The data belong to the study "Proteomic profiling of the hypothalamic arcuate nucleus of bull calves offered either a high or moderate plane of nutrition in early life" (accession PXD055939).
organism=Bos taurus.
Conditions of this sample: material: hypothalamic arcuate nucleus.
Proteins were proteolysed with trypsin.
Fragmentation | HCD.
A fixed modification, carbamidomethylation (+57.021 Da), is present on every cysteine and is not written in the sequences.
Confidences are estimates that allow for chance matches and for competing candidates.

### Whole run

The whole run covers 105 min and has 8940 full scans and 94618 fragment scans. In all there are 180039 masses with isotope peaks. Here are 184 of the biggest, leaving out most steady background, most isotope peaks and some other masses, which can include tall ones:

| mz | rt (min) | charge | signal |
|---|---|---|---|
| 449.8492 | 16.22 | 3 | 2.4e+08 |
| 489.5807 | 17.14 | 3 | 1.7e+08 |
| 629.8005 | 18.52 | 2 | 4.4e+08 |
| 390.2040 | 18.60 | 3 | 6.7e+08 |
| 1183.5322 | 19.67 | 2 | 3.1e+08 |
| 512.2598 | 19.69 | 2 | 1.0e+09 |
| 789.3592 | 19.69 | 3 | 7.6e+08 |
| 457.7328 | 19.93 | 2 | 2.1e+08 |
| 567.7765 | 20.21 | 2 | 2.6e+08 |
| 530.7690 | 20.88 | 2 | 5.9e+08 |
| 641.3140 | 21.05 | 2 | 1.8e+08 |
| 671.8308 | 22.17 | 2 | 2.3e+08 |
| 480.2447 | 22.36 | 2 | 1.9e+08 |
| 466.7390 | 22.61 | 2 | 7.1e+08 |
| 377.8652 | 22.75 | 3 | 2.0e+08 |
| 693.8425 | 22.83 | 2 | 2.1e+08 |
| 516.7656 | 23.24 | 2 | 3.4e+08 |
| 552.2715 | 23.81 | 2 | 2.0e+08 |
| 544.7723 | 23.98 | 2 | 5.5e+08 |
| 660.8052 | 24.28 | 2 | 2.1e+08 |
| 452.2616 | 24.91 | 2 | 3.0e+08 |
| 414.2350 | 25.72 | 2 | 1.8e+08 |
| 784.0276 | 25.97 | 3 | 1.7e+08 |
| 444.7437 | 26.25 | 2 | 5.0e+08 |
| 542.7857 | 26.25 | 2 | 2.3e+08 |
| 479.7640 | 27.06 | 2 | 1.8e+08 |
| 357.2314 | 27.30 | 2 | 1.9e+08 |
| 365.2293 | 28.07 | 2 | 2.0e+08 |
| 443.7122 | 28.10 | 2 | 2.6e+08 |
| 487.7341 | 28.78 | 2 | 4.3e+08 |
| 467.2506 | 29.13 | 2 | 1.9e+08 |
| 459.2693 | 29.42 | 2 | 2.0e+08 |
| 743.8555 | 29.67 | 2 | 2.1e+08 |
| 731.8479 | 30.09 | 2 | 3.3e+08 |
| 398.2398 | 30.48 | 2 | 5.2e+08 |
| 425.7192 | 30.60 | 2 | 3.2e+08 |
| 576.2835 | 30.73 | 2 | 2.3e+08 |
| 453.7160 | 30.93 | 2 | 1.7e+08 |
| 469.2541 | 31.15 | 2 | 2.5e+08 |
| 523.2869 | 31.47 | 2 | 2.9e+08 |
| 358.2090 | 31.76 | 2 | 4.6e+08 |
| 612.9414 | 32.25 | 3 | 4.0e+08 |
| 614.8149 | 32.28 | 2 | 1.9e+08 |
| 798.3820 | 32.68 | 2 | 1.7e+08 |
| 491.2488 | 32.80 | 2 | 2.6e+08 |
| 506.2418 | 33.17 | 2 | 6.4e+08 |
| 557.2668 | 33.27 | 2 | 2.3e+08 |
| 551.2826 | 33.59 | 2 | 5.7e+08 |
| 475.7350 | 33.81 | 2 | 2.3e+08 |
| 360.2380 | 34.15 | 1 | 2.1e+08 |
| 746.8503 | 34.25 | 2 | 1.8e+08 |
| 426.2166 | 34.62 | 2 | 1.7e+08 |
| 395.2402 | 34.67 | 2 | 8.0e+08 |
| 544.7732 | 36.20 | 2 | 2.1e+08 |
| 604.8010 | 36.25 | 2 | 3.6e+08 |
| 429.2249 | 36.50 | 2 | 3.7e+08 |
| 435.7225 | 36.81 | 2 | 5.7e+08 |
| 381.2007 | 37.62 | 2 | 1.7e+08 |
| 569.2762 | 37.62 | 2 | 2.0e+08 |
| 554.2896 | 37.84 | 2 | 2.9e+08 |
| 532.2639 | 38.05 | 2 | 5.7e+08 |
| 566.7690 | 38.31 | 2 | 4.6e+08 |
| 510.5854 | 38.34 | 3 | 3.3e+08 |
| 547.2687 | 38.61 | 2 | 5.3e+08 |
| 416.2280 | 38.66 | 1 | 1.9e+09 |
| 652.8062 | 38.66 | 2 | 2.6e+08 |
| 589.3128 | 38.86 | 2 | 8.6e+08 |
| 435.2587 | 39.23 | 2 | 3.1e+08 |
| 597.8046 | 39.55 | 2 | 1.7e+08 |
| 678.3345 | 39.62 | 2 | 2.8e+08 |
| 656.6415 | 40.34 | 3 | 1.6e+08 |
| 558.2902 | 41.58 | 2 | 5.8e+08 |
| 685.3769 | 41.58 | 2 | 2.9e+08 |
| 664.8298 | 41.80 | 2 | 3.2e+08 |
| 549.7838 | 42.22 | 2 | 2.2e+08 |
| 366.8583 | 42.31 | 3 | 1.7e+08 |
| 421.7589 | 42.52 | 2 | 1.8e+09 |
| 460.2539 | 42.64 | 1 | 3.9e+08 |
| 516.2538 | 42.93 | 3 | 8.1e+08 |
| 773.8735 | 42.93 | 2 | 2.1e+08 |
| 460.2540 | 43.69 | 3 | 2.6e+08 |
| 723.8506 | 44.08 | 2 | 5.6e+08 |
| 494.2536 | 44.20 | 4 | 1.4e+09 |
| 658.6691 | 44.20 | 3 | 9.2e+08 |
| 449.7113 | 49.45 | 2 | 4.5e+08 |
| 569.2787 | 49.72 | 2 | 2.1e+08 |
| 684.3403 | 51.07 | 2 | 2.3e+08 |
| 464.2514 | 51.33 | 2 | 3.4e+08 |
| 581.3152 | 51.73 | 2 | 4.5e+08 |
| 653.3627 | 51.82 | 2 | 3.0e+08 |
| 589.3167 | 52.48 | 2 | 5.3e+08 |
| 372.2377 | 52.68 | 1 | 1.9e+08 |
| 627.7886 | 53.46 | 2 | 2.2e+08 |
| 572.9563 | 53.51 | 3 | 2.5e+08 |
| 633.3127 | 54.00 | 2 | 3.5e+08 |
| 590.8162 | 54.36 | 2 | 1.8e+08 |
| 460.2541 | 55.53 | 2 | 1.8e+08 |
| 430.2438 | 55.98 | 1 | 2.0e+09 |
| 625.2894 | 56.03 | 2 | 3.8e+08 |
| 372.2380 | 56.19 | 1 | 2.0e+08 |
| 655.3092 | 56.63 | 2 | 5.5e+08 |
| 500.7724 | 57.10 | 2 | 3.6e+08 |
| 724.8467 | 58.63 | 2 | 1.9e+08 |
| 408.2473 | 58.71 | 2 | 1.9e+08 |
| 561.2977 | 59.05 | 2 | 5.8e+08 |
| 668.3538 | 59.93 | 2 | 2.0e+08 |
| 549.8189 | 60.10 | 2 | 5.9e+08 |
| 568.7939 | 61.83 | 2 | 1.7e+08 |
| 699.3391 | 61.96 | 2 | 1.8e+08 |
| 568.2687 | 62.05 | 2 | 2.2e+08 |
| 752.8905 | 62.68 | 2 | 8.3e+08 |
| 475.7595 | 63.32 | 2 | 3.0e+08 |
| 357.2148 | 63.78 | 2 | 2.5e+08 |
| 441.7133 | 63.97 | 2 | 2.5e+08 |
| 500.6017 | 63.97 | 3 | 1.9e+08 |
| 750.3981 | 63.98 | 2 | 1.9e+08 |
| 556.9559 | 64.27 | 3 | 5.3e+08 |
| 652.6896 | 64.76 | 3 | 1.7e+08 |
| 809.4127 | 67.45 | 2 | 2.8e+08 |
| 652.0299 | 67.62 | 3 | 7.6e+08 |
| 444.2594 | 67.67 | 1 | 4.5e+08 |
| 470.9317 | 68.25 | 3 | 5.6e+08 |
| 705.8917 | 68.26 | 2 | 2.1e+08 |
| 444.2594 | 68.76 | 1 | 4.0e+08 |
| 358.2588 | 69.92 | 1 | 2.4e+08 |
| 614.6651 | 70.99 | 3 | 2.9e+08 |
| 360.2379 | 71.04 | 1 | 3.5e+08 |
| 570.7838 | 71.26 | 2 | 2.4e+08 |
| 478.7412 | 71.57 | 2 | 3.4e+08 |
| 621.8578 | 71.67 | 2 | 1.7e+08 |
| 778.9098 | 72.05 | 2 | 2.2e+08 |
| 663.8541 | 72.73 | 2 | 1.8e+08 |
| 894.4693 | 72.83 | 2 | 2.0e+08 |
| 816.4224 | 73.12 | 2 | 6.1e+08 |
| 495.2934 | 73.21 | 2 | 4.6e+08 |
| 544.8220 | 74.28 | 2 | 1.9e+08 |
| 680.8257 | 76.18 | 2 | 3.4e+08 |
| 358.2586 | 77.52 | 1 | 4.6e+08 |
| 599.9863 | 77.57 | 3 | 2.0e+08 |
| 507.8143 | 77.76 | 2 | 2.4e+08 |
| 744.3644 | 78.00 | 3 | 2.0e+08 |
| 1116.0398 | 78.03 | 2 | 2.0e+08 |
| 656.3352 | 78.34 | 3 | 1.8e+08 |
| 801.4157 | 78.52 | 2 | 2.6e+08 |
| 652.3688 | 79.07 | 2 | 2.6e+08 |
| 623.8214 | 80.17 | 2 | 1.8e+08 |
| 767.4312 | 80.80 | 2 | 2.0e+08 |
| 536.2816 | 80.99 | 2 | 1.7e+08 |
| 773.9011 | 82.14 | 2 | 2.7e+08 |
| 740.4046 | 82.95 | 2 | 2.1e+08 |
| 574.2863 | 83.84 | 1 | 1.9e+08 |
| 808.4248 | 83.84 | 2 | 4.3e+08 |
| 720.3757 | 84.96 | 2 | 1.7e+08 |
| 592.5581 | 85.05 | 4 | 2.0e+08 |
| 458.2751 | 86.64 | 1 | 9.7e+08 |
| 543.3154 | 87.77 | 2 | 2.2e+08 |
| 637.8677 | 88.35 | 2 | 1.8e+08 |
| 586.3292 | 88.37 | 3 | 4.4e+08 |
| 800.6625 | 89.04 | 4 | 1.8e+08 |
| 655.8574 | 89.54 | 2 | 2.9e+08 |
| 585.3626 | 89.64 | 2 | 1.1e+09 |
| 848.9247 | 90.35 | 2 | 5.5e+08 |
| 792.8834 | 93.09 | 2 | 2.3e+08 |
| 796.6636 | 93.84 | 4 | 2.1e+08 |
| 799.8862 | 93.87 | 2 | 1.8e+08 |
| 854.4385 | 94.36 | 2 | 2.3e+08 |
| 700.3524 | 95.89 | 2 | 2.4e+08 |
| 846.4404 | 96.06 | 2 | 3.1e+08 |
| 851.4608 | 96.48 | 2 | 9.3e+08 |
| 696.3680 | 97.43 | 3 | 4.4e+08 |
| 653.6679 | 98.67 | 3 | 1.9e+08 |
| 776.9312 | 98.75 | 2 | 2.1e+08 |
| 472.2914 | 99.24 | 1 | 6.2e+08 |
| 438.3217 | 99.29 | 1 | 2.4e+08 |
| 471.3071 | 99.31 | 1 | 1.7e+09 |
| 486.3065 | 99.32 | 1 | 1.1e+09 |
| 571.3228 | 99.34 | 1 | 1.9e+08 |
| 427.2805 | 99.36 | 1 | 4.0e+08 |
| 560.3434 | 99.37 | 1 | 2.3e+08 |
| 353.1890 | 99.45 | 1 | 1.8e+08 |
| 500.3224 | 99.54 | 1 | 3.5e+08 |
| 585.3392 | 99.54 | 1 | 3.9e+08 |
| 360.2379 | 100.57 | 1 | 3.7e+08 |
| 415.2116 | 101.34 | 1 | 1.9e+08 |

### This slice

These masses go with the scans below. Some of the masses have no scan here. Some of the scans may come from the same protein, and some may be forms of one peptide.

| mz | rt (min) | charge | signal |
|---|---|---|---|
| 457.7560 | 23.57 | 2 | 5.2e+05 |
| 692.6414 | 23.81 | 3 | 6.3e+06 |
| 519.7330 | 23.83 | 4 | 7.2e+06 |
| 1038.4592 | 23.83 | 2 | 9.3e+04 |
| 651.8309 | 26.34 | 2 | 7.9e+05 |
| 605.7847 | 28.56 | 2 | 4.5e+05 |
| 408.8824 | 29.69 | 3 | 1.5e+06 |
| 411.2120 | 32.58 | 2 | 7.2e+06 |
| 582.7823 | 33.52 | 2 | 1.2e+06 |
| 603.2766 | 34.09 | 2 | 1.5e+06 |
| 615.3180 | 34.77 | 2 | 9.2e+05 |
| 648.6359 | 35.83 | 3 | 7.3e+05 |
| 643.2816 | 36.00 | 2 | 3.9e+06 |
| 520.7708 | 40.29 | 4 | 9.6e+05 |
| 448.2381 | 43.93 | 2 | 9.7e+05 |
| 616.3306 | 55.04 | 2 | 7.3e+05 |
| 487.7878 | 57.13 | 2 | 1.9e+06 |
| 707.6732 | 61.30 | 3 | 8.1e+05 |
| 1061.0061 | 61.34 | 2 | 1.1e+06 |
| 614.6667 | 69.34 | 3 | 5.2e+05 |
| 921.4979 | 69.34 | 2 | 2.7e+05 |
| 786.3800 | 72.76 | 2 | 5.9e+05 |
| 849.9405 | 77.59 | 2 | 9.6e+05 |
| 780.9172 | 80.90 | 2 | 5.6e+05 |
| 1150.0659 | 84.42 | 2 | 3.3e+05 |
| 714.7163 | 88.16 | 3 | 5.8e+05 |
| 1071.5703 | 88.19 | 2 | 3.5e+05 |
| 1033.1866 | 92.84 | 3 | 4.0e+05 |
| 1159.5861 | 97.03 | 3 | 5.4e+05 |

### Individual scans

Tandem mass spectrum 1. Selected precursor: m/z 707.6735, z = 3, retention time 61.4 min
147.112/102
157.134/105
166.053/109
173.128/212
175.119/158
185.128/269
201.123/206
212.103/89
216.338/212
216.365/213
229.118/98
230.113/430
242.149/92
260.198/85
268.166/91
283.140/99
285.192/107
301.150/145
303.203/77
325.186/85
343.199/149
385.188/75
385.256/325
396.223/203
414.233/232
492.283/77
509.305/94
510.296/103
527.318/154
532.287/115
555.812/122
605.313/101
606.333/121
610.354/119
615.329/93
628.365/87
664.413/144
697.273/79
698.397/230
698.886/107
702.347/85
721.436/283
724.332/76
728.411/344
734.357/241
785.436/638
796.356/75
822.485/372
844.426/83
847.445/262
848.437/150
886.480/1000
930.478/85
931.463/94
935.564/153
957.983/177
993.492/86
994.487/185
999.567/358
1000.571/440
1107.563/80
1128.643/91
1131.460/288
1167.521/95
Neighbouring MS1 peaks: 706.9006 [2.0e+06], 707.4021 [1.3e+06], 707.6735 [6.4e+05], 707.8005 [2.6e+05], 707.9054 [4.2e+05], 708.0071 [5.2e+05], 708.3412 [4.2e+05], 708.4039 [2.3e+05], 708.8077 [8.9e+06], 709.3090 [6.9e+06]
Marked peaks:
y1 147.112
a2 201.123
b2 229.118
y2 260.198
y5 605.313
b6-NH3 697.273
y6 734.357
b7-NH3 796.356
y7 847.445
y8-CH4SO 930.478
y8 994.487
y9 1107.563
Proposed peptide: VENQENVSNLM(ox)IEDTELK, 0.90
Probably co-isolated: LATQLTGPVM(ox)PIR/2 at m/z 706.90, with y1 175.119, b2 185.128, y3 385.256, b4 414.233, b5 527.318, b6 628.365, y6 728.411, y7 785.436, y8 886.480, y9 999.567

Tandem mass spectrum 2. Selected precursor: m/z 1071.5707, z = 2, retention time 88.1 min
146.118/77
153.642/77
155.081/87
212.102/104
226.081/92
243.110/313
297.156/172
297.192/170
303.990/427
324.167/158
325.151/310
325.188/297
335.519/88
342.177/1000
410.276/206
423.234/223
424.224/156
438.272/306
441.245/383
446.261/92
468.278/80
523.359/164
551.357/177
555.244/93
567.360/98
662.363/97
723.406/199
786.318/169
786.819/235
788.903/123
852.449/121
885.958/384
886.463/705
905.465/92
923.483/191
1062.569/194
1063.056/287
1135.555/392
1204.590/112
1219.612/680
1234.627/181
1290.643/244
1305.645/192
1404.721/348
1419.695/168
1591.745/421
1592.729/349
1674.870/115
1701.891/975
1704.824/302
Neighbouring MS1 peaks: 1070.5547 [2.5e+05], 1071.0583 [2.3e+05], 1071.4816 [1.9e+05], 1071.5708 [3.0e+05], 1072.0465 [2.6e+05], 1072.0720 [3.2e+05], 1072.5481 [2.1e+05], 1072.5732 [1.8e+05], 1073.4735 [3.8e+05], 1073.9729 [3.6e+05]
Marked peaks:
b2-NH3 226.081
b2 243.110
b3-H2O 324.167
b3-NH3 325.151
b3 342.177
b4-H2O 423.234
b4-NH3 424.224
b4 441.245
internal-PTVVA 468.278
y6 662.363
parent-H2O²⁺ 1062.569
parent-NH3²⁺ 1063.056
y11 1135.555
y12 1234.627
y13 1305.645
y14 1404.721
y17 1701.891
Proposed peptide: QNVVPTVVAVGSDVDTDVLSK, 0.90

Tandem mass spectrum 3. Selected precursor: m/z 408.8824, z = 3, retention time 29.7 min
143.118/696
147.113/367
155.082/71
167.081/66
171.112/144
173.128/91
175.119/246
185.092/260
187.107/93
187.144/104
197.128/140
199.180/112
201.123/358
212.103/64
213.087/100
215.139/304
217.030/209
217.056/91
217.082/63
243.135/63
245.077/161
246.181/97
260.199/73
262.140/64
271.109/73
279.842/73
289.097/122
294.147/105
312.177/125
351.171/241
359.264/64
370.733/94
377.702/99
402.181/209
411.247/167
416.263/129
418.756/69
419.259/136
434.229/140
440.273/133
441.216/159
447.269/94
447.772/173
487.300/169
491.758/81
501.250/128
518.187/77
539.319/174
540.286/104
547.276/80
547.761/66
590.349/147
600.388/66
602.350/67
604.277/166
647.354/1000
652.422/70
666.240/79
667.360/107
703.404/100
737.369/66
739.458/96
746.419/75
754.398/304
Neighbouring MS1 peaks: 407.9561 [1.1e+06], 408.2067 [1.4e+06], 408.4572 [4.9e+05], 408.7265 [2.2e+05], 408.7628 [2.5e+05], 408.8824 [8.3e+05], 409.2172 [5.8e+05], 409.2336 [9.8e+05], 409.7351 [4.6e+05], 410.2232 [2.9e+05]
Marked peaks:
y1 175.119
a2 215.139
b2 243.135
y2 312.177
y6²⁺ 377.702
y3 411.247
y8²⁺ 491.758
y9-H2O²⁺ 547.276
y9-NH3²⁺ 547.761
y5 667.360
y6-NH3 737.369
y6 754.398
Proposed peptide: IEDLSQQVHR, 0.99

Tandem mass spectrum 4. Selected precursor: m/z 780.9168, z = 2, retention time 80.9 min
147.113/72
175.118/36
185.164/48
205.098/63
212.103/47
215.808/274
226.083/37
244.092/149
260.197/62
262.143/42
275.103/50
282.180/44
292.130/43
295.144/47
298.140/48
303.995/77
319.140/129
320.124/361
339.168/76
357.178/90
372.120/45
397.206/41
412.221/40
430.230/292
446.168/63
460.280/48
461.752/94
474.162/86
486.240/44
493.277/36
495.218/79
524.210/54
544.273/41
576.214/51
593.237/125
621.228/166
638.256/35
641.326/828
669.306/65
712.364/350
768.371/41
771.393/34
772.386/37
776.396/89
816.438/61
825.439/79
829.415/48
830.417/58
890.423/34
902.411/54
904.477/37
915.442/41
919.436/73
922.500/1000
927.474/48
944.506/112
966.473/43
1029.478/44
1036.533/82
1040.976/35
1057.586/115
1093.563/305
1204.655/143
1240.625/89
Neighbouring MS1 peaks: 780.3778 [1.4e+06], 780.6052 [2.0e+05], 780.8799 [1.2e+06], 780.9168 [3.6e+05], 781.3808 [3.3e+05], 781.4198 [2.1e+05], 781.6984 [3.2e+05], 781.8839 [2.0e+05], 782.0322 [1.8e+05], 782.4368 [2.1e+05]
Marked peaks:
y1 147.113
b2-H2O 226.083
b2 244.092
y2 260.197
b3-H2O 339.168
b3 357.178
y4 460.280
b4-H2O 486.240
y7 816.438
y8-NH3 927.474
y8 944.506
y9 1057.586
y10 1204.655
Proposed peptide: ENIFLQEQVAELK, 0.90
Probably co-isolated: DGFFGNPLAPNPADK/2 at m/z 780.38, with b3 320.124, y4 430.230, b5 524.210, y5 544.273, b6 638.256, y6 641.326, y7 712.364, b9 919.436, y9 922.500, y11 1093.563, y12 1240.625

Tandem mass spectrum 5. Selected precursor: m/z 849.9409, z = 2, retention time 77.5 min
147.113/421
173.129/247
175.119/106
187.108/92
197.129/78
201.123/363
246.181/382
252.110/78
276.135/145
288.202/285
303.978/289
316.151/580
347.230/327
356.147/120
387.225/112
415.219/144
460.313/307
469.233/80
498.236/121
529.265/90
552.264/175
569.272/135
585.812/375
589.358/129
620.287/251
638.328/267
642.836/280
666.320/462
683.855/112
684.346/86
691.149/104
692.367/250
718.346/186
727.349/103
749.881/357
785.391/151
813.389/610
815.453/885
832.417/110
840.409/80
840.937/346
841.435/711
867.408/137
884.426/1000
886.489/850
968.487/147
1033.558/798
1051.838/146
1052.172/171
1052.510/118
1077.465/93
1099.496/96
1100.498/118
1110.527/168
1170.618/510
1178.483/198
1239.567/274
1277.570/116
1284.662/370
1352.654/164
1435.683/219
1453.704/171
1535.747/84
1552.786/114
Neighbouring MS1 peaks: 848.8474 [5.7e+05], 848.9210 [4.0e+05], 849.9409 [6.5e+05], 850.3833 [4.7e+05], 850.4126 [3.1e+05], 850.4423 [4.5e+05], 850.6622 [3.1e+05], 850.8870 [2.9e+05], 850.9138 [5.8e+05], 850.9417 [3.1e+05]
Marked peaks:
y1 147.113
a2 173.129
b2 201.123
y2 246.181
internal-NH 252.110
b3 316.151
y3 347.230
internal-PEE 356.147
a4 387.225
b4 415.219
y4 460.313
internal-PEEL 469.233
b5 529.265
y10²⁺ 585.812
y5 589.358
b11²⁺ 620.287
a6 638.328
y11²⁺ 642.836
b6 666.320
y12-NH3²⁺ 683.855
y12²⁺ 692.367
b13-H2O²⁺ 718.346
b13²⁺ 727.349
y13²⁺ 749.881
a7 785.391
b7 813.389
y7 815.453
parent-H2O²⁺ 840.937
parent-NH3²⁺ 841.435
b8-NH3 867.408
b8 884.426
y8 886.489
y9 1033.558
b10 1110.527
y10 1170.618
b11 1239.567
y11 1284.662
b12 1352.654
b13-H2O 1435.683
b13 1453.704
b14-NH3 1535.747
Proposed peptide: SLDVNHFAPEELTVK, 0.99

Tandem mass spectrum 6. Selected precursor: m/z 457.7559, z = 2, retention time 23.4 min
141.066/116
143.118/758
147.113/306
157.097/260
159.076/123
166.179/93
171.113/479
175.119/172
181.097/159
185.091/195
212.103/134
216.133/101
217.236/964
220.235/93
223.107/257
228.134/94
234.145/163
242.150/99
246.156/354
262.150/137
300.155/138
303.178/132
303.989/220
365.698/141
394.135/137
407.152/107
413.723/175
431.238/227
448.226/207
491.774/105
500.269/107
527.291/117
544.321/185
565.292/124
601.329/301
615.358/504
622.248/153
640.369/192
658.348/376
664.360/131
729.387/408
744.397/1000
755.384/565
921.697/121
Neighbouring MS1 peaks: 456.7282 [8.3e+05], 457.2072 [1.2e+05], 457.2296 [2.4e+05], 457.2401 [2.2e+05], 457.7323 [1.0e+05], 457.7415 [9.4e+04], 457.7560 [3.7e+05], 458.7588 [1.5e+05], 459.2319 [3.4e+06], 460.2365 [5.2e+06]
Marked peaks:
a2 143.118
b2 171.113
y1 175.119
b3 300.155
y2 303.178
y7-NH3²⁺ 413.723
y3 431.238
y4-NH3 527.291
y4 544.321
y5 615.358
y6 744.397
Proposed peptide: AVEALQQR, 0.99

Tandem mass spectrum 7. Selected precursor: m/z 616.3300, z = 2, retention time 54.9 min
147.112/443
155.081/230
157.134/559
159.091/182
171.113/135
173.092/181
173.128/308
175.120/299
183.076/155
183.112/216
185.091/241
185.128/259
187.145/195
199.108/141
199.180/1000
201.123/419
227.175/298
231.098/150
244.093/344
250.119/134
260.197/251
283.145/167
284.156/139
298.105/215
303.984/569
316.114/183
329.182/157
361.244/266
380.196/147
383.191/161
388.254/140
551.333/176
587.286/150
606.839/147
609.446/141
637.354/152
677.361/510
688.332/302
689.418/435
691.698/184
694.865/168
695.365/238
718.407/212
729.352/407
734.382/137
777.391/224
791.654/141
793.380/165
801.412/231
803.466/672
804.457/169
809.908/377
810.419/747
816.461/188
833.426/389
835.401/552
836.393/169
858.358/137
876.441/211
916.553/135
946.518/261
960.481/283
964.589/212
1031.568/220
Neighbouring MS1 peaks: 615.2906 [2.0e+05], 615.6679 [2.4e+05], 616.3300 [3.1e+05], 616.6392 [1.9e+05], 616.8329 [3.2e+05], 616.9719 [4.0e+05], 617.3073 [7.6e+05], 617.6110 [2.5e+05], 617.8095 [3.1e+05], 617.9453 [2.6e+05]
Marked peaks:
y1 147.112
a2 173.092
b2-H2O 183.076
y2 260.197
b3-H2O 298.105
b3 316.114
y3 361.244
y6 689.418
y7 803.466
y8 916.553
y9 1031.568
Proposed peptide: EADLNSLQTLK, 0.99

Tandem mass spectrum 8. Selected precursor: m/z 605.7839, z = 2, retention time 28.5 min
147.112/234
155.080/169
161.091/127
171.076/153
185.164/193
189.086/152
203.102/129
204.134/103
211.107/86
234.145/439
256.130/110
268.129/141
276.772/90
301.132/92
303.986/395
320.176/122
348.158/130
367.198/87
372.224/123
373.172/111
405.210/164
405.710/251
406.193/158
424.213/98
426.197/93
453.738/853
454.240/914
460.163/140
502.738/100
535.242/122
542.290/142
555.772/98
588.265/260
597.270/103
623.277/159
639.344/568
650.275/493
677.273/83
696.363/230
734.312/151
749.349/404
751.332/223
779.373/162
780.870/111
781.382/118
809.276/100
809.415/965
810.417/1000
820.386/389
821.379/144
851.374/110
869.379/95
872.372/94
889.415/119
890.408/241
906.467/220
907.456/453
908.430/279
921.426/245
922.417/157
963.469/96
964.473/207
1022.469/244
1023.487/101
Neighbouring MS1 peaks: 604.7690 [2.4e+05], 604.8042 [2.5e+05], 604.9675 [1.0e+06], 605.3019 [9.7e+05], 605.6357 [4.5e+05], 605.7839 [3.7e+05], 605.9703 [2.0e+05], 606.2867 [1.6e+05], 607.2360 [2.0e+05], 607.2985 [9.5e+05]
Marked peaks:
y1 147.112
a2 161.091
b2-H2O 171.076
b2 189.086
b4-H2O 373.172
y10-H2O²⁺ 502.738
parent-NH3²⁺ 597.270
y6 650.275
y7 749.349
b9 820.386
y9 921.426
y10 1022.469
Proposed peptide: STTTAVGAMEDK, 0.99

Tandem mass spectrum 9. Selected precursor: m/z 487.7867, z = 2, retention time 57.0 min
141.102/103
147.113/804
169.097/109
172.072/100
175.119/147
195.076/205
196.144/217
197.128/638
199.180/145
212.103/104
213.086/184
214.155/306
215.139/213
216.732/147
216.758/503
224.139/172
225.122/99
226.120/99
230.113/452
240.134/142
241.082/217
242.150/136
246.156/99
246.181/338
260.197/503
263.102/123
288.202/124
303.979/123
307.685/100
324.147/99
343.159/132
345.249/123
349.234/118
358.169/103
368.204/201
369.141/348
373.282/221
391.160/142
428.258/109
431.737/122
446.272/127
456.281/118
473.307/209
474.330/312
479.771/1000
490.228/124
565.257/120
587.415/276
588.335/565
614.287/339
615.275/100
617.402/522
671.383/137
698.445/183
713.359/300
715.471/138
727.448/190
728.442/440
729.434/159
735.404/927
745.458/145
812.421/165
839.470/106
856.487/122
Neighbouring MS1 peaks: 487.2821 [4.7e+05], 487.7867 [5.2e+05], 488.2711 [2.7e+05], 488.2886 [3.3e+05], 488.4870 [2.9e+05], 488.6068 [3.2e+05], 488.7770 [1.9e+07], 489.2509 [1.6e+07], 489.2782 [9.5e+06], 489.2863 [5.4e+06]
Marked peaks:
y1 147.113
b2-H2O 212.103
b2-NH3 213.086
b2 230.113
y2 260.197
b3 358.169
y3 373.282
y5 617.402
y6 745.458
y7-NH3 856.487
Proposed peptide: TQQPFLLK, 0.99

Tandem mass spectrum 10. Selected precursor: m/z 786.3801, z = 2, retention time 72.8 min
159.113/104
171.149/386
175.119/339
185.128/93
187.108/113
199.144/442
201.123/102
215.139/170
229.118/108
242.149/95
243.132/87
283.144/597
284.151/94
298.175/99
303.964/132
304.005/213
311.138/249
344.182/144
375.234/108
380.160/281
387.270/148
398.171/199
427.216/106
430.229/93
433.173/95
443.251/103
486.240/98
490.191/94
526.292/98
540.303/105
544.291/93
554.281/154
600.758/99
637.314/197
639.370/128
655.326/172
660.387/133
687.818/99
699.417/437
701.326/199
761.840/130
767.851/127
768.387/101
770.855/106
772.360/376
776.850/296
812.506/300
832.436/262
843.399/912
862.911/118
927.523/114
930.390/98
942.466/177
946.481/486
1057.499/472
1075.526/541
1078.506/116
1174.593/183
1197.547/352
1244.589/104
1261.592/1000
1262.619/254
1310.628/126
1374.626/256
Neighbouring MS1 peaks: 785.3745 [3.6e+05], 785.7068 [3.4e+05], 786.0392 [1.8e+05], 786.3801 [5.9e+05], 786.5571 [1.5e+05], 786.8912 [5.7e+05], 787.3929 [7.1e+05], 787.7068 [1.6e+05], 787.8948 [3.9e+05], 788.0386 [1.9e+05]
Marked peaks:
y1 175.119
a2 283.144
b2 311.138
b3-H2O 380.160
y3 387.270
b3 398.171
y5 660.387
y7 832.436
y8 946.481
y9-H2O 1057.499
y9 1075.526
y10 1174.593
y11-NH3 1244.589
Proposed peptide: FYSVENGDCLLVR, 0.99
Probably co-isolated: VVIGM(ox)DVAASEFYR/2 at m/z 786.89, with b2 199.144, y5 701.326, y6 772.360, y7 843.399, y8 942.466

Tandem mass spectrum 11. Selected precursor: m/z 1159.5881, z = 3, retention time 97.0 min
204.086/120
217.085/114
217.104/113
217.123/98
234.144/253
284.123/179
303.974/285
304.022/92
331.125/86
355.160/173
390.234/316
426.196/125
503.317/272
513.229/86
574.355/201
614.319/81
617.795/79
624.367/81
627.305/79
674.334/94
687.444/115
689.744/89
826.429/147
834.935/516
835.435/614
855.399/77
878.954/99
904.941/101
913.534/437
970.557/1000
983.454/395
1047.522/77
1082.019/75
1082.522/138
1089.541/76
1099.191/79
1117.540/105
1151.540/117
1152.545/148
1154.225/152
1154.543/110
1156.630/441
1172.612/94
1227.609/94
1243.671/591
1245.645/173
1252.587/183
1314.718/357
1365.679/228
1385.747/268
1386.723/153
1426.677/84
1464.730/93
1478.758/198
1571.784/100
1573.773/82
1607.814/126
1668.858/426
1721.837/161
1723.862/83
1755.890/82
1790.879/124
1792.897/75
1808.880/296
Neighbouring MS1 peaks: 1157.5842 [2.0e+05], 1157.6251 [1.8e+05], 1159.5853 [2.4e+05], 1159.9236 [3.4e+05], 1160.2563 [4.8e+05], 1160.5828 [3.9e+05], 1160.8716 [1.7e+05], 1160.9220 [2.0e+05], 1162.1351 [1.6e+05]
Marked peaks:
y2 234.144
internal-GEP 284.123
internal-QDS 331.125
internal-PGEA 355.160
y4 390.234
internal-PGEAA 426.196
y5 503.317
internal-PGEAAS 513.229
y6 574.355
b12-H2O²⁺ 617.795
internal-PATLLQ 624.367
b13-H2O²⁺ 674.334
y7 687.444
y17-NH3²⁺ 826.429
y17²⁺ 834.935
y17²⁺ M+1 835.435
b8 855.399
b17²⁺ 904.941
y9 913.534
y10 970.557
b9 983.454
y21-H2O²⁺ 1047.522
b21²⁺ 1082.019
b21²⁺ M+1 1082.522
b22²⁺ 1117.540
b11 1151.540
b23-NH3²⁺ 1152.545
y11 1156.630
y12 1243.671
b12 1252.587
y13 1314.718
b13 1365.679
y14 1385.747
b14 1478.758
y16 1571.784
y17 1668.858
b16 1721.837
y18 1755.890
b17-H2O 1790.879
b17 1808.880
Proposed peptide: LYSGEPHAQPATLLQDSPGEAASWGPELALGVSK, 0.99

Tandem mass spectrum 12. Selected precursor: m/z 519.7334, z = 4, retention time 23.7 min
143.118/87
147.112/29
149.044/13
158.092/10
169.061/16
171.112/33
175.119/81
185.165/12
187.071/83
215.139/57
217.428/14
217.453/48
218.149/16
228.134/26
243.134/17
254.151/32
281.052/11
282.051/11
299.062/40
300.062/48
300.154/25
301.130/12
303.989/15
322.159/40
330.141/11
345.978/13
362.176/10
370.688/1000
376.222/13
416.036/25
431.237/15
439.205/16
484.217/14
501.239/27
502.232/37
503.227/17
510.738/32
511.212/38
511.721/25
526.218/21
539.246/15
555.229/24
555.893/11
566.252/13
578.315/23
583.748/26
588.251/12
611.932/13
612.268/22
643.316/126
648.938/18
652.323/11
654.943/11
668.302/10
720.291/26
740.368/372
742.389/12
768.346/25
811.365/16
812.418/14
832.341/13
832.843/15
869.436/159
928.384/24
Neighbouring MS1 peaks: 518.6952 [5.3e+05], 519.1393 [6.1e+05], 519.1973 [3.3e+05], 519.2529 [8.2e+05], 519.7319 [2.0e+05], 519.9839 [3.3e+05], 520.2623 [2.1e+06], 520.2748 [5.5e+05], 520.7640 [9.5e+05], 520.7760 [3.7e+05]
Marked peaks:
y1 147.112
a2 215.139
y2 218.149
b2 243.134
y4 376.222
y15³⁺ 526.218
y16³⁺ 555.229
y11²⁺ 583.748
y17³⁺ 588.251
y18³⁺ 611.932
y18³⁺ M+1 612.268
y19³⁺ 654.943
y14²⁺ 720.291
y8 768.346
y16²⁺ 832.341
y16²⁺ M+1 832.843
y9 928.384
Proposed peptide: LEAVSHASDTHCGYGDSAAK, 0.90
Probably co-isolated: EGIPPDQQR/2 at m/z 520.26, with y1 175.119, b2 187.071, b3 300.154, y3 431.237, y5 643.316, y6 740.368

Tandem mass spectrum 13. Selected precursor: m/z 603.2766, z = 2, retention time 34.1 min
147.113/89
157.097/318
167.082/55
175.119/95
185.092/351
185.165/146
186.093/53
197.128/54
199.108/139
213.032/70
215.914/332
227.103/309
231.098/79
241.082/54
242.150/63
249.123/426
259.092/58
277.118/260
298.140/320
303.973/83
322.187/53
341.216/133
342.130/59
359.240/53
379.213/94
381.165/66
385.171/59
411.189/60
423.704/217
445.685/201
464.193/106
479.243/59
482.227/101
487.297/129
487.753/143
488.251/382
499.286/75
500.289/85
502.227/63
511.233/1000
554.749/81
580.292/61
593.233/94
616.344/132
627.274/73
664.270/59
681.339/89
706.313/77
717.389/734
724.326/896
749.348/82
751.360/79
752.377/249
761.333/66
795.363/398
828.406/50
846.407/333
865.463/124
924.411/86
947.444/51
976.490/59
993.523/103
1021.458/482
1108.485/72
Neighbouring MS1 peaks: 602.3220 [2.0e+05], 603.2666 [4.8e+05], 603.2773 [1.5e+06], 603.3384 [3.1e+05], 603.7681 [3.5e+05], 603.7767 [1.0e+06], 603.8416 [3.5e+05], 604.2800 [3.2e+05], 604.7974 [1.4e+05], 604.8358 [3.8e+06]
Marked peaks:
a2 157.097
b2-H2O 167.082
b2 185.092
internal-PEA 298.140
internal-SPEA 385.171
b4 411.189
b5 482.227
y10-H2O²⁺ 502.227
y10²⁺ 511.233
y11²⁺ 554.749
internal-PGGHDE 593.233
y6 627.274
y7-H2O 706.313
y7 724.326
y8 795.363
y9 924.411
y10 1021.458
y11 1108.485
Proposed peptide: PSPEAPGGHDEL, 0.99

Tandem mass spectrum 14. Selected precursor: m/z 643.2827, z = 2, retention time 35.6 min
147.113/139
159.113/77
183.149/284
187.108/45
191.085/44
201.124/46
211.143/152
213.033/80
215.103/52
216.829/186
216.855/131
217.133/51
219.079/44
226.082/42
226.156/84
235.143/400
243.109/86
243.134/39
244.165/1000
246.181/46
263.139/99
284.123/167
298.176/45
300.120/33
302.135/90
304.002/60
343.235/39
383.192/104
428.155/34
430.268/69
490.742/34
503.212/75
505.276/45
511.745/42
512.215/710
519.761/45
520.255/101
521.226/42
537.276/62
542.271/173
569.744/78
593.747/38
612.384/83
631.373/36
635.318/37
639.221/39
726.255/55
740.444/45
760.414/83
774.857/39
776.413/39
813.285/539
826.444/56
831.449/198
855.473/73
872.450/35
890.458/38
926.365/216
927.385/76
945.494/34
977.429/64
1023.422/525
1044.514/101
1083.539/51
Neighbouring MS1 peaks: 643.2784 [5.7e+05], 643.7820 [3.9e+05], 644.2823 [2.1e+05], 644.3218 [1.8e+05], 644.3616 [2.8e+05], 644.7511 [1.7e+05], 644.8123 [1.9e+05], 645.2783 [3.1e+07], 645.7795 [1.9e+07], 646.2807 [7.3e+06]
Marked peaks:
y1 147.113
a2 235.143
b2 263.139
internal-PLS 298.176
y3-NH3 302.135
y9-H2O²⁺ 503.212
y9²⁺ 512.215
y10²⁺ 593.747
y5 639.221
y6 726.255
y7 813.285
y8 926.365
y9 1023.422
Proposed peptide: VYPLSSCCGDK, 0.99

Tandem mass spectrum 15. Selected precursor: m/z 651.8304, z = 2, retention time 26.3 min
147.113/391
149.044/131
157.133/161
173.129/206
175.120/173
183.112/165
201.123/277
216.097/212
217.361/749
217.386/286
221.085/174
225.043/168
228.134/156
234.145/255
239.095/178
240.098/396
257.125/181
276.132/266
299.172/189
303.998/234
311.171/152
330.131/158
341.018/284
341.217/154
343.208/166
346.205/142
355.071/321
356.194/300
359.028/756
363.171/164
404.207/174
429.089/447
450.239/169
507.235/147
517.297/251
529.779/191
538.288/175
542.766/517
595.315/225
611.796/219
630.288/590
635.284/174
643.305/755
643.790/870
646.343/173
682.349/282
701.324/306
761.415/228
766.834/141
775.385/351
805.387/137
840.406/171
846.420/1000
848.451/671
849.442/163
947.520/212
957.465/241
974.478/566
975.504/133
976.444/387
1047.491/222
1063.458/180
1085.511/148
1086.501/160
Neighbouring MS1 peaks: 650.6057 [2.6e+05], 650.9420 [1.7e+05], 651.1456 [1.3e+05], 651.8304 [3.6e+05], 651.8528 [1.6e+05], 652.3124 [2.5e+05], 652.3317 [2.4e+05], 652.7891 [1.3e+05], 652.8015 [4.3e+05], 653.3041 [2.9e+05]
Marked peaks:
y1 147.113
a2 173.129
b2-H2O 183.112
b2 201.123
b3-H2O 311.171
internal-AEE 330.131
y4 517.297
y9-H2O²⁺ 542.766
y5 646.343
y6 775.385
y7 846.420
y8 974.478
y9-NH3 1085.511
Proposed peptide: LSQQAEELQEK, 0.99

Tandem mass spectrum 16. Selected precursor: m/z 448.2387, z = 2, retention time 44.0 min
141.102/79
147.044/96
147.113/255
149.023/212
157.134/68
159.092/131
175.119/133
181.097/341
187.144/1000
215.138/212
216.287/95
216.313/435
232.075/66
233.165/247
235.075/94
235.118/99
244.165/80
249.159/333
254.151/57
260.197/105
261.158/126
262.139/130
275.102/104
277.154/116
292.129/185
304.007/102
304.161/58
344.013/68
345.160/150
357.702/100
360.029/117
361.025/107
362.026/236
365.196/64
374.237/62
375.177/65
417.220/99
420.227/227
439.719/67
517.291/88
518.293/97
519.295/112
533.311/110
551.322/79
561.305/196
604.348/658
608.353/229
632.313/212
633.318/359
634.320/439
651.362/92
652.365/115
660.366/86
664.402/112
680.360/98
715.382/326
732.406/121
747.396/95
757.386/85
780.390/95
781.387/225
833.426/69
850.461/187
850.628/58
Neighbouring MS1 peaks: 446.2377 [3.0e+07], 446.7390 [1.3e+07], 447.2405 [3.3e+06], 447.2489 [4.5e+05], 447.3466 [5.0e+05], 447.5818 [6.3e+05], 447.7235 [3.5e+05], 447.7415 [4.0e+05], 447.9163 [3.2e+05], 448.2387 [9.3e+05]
Marked peaks:
y1 147.113
y2 260.197
b2-NH3 275.102
b2 292.129
b3-H2O 345.160
y3 420.227
y4 533.311
y5 604.348
y6-NH3 715.382
y6 732.406
Proposed peptide: YQALCLK, 0.99

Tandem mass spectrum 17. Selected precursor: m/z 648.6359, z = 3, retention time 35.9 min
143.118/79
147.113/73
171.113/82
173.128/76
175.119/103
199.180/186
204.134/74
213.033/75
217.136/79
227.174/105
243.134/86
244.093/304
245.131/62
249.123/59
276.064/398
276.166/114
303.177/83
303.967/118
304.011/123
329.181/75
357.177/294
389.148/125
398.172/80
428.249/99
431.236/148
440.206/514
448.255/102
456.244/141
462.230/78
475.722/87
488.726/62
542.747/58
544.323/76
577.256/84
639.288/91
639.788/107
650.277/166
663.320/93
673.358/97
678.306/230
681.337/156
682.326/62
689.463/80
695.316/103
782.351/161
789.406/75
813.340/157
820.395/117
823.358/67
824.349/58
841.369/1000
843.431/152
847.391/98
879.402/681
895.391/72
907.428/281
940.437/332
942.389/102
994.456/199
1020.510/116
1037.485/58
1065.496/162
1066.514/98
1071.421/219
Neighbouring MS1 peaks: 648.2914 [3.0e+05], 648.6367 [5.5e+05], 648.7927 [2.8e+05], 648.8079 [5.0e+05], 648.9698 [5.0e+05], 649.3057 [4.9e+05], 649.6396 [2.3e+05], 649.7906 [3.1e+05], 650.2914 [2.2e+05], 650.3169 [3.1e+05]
Marked peaks:
a2 143.118
y1 147.113
b2 171.113
y2 204.134
y8²⁺ 440.206
y4 448.255
y9²⁺ 475.722
b11-H2O²⁺ 488.726
b8-H2O 663.320
b8 681.337
y6 695.316
y7 782.351
y8 879.402
b11 994.456
b12 1065.496
Proposed peptide: VASGAHSAPSEAPSCSPFGK, 0.90
Probably co-isolated: CDISM(ox)EIQQR/2 at m/z 648.29, with y1 175.119, b2 276.064, y2 303.177, b3 389.148, y3 431.236, y4 544.323, y6 820.395, y7 907.428, y8 1020.510

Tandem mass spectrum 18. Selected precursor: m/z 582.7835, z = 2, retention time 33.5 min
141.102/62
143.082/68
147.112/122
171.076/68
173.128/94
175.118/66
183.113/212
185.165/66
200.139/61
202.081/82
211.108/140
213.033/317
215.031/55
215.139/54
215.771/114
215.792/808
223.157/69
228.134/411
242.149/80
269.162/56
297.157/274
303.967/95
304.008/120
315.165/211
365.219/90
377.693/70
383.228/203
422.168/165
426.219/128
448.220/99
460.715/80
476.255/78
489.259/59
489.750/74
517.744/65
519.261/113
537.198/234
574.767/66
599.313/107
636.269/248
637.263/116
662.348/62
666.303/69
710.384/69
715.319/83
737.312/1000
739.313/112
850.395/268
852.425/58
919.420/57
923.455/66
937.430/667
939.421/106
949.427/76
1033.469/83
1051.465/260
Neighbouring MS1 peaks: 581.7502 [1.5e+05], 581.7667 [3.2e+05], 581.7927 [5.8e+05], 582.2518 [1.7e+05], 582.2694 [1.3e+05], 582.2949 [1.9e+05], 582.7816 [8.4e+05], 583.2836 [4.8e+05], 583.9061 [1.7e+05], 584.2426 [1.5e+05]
Marked peaks:
y1 147.112
a2 200.139
internal-NS 202.081
b2-NH3 211.108
internal-IT 215.139
b2 228.134
b3-H2O 297.157
b3 315.165
y3 422.168
y4 537.198
y5 636.269
y6 737.312
y7 850.395
y8-H2O 919.420
y8 937.430
y9-H2O 1033.469
y9 1051.465
Proposed peptide: INSITVDN(deam)CK, 0.99

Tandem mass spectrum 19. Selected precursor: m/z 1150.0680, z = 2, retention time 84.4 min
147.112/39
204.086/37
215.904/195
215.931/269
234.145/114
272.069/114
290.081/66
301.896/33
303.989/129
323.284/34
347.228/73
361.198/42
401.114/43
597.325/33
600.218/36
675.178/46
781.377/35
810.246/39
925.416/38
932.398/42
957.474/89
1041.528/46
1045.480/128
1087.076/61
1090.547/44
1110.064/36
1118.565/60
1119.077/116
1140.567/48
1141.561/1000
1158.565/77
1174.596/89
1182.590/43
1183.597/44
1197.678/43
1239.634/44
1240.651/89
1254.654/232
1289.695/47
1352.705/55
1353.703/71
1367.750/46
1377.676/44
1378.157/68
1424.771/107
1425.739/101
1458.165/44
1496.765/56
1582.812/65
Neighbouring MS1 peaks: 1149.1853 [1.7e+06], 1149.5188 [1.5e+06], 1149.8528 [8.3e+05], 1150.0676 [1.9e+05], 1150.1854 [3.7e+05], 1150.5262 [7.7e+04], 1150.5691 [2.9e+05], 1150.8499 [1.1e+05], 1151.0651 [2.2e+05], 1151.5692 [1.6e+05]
Marked peaks:
y2 361.198
b10 932.398
y7 957.474
b11 1045.480
b12-H2O 1140.567
y9 1141.561
b12 1158.565
y10 1254.654
y11 1367.750
y12 1424.771
y14 1582.812
Proposed peptide: VEGSSQESAGLIPSPELQEWR, 0.90

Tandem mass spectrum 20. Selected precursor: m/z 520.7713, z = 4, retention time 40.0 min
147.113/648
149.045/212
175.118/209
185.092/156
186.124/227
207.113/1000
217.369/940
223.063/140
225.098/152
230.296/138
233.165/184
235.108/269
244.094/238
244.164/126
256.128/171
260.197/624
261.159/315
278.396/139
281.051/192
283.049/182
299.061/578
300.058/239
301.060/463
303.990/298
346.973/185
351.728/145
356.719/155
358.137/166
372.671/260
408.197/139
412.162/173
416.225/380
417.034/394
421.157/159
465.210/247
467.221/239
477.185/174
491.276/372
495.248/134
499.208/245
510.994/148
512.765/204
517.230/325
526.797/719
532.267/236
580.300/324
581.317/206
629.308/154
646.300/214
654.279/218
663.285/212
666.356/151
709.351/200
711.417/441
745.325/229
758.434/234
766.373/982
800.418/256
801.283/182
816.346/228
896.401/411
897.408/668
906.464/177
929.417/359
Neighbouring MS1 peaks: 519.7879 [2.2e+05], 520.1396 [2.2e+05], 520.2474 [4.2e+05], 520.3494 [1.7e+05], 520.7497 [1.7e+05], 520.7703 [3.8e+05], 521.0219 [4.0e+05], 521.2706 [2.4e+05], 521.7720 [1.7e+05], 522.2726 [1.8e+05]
Marked peaks:
y1 147.113
y2 260.197
b6²⁺ 372.671
internal-GNVH 408.197
b8²⁺ 465.210
y10²⁺ 491.276
y11²⁺ 526.797
b5 629.308
y7 711.417
b8 929.417
Proposed peptide: IM(ox)RPDDANVAGNVHGGTVLK, 0.90

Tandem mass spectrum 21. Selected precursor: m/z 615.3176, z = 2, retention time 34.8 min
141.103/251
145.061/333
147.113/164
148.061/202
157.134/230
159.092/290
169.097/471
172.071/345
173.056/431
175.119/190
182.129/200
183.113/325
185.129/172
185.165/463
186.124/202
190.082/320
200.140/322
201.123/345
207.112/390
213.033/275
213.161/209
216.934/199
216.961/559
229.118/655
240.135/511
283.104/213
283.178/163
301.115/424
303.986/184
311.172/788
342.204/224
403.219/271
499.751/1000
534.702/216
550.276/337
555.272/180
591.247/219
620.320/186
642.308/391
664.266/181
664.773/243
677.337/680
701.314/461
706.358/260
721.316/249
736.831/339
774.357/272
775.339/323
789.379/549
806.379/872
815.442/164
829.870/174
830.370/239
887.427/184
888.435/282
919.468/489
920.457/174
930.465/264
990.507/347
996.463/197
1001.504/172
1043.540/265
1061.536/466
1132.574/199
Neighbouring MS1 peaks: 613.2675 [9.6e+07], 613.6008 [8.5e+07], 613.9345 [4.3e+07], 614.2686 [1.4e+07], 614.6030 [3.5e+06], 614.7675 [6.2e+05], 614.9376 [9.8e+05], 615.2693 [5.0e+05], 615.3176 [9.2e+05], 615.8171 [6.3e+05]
Marked peaks:
a2 141.103
b2 169.097
y1 175.119
b3 240.135
a4 283.178
b4 311.172
y5 620.320
y6 677.337
y7 806.379
y8 919.468
y9 990.507
y10 1061.536
y11 1132.574
Proposed peptide: PAAAIEGPAYNR, 0.99

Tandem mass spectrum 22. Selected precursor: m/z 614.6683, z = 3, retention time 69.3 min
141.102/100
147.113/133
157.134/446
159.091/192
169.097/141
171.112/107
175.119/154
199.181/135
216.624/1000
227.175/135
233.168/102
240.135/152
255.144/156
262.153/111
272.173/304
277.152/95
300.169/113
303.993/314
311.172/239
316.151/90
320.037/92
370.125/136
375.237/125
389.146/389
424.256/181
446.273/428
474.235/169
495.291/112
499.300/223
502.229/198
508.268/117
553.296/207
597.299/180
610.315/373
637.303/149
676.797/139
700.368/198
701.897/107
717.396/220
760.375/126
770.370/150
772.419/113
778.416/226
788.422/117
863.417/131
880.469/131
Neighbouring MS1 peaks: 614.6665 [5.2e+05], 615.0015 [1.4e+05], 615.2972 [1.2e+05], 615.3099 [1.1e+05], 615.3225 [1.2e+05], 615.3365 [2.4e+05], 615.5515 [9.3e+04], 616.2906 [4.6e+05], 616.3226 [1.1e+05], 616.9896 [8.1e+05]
Marked peaks:
a2 157.134
y1 175.119
internal-PAA 240.135
y2 262.153
internal-PAAA 311.172
y3 375.237
b5 424.256
y4 446.273
b6 495.291
y10²⁺ 553.296
y6-NH3 700.368
y6 717.396
y7 880.469
Proposed peptide: ALPAAAIEGPAYNR(cit)ALSR, 0.99

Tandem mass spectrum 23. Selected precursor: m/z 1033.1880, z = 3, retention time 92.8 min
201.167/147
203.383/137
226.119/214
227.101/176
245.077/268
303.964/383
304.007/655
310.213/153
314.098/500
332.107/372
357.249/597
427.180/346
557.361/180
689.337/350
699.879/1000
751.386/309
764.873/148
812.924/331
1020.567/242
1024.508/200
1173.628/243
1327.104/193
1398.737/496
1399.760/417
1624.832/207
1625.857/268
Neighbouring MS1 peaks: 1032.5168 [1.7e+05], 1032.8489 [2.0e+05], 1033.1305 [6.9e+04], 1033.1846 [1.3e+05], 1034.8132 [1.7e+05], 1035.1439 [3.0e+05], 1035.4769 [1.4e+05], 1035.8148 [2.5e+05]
Marked peaks:
internal-PQ 226.119
internal-PE 227.101
b2 245.077
internal-PLV 310.213
b3-H2O 314.098
b3 332.107
y3 357.249
b4-H2O 427.180
y5 557.361
y13²⁺ 699.879
y15²⁺ 812.924
y11 1173.628
y13 1398.737
y15 1624.832
Proposed peptide: DESLPLVQGSASEASPEPQSEDLTASLPLK isolated at M+2, 0.60

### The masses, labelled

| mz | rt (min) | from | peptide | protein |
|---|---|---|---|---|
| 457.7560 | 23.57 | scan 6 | AVEALQQR | GOLGA4 |
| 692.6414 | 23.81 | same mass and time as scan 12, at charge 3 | LEAVSHASDTHCGYGDSAAK | CAP1 |
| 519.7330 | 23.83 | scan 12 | LEAVSHASDTHCGYGDSAAK | CAP1 |
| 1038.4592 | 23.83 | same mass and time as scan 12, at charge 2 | LEAVSHASDTHCGYGDSAAK | CAP1 |
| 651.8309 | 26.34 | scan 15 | LSQQAEELQEK | GOLGA4 |
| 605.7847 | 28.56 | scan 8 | STTTAVGAMEDK | TES |
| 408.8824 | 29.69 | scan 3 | IEDLSQQVHR | NACAD |
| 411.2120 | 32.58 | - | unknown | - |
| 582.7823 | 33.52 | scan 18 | INSITVDN(deam)CK | CAP1 |
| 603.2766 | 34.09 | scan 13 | PSPEAPGGHDEL | SDF2L1 |
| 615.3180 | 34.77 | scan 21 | PAAAIEGPAYNR | HSPB1 |
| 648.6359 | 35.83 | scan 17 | VASGAHSAPSEAPSCSPFGK | MPP1 |
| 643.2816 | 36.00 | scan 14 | VYPLSSCCGDK | Ig-like domain-containing protein (A0A3Q1M3L6) |
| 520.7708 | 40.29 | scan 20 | IM(ox)RPDDANVAGNVHGGTVLK | ACOT7 |
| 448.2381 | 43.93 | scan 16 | YQALCLK | TBCE |
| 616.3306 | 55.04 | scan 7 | EADLNSLQTLK | NACAD |
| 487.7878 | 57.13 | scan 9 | TQQPFLLK | TBCE |
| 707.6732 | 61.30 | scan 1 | VENQENVSNLM(ox)IEDTELK | CAP1 |
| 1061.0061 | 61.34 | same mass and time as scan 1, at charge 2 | VENQENVSNLM(ox)IEDTELK | CAP1 |
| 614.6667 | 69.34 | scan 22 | ALPAAAIEGPAYNR(cit)ALSR | HSPB1 |
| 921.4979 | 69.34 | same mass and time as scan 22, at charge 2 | ALPAAAIEGPAYNR(cit)ALSR | HSPB1 |
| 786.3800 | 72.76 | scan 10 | FYSVENGDCLLVR | TBCE |
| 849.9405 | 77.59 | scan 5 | SLDVNHFAPEELTVK | HSPB1 |
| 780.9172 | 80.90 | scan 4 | ENIFLQEQVAELK | GOLGA4 |
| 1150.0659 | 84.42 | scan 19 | VEGSSQESAGLIPSPELQEWR | MPP1 |
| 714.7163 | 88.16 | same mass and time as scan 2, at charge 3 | QNVVPTVVAVGSDVDTDVLSK | COL6A2 |
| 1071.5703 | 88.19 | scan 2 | QNVVPTVVAVGSDVDTDVLSK | COL6A2 |
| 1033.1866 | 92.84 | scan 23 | DESLPLVQGSASEASPEPQSEDLTASLPLK isolated at M+2 (uncertain) | NACAD, if the peptide is right |
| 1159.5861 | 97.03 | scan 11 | LYSGEPHAQPATLLQDSPGEAASWGPELALGVSK | NACAD |

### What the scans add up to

- Scans 1, 12 and 18: 3 peptides of Adenylyl cyclase-associated protein 1 (CAP1, Q3SYV4). These scans cover residues 18-37, 328-345 and 364-373 of its 472 residues.
- Scans 3, 7 and 11: 3 peptides of NAC alpha domain containing (NACAD, A0ABI0NMW2). These scans cover residues 399-432, 520-530 and 2553-2562 of its 2647 residues. Scan 23 may belong here too.
- Scans 4, 6 and 15: 3 peptides of Golgin A4 (GOLGA4, A0A3Q1N365). These scans cover residues 329-336, 1099-1109 and 1197-1209 of its 2359 residues.
- Scans 5, 21 and 22: 3 peptides of Heat shock protein beta-1 (HSPB1, Q3T149). These scans cover residues 58-75 and 94-108 of its 201 residues.
- Scans 9, 10 and 16: 3 peptides of Tubulin-specific chaperone E (TBCE, Q32KS0). These scans cover residues 419-425, 436-443 and 515-527 of its 528 residues.
- Scans 17 and 19: 2 peptides of 55 kDa erythrocyte membrane protein (MPP1, Q17QN6). These scans cover residues 207-247 of its 466 residues.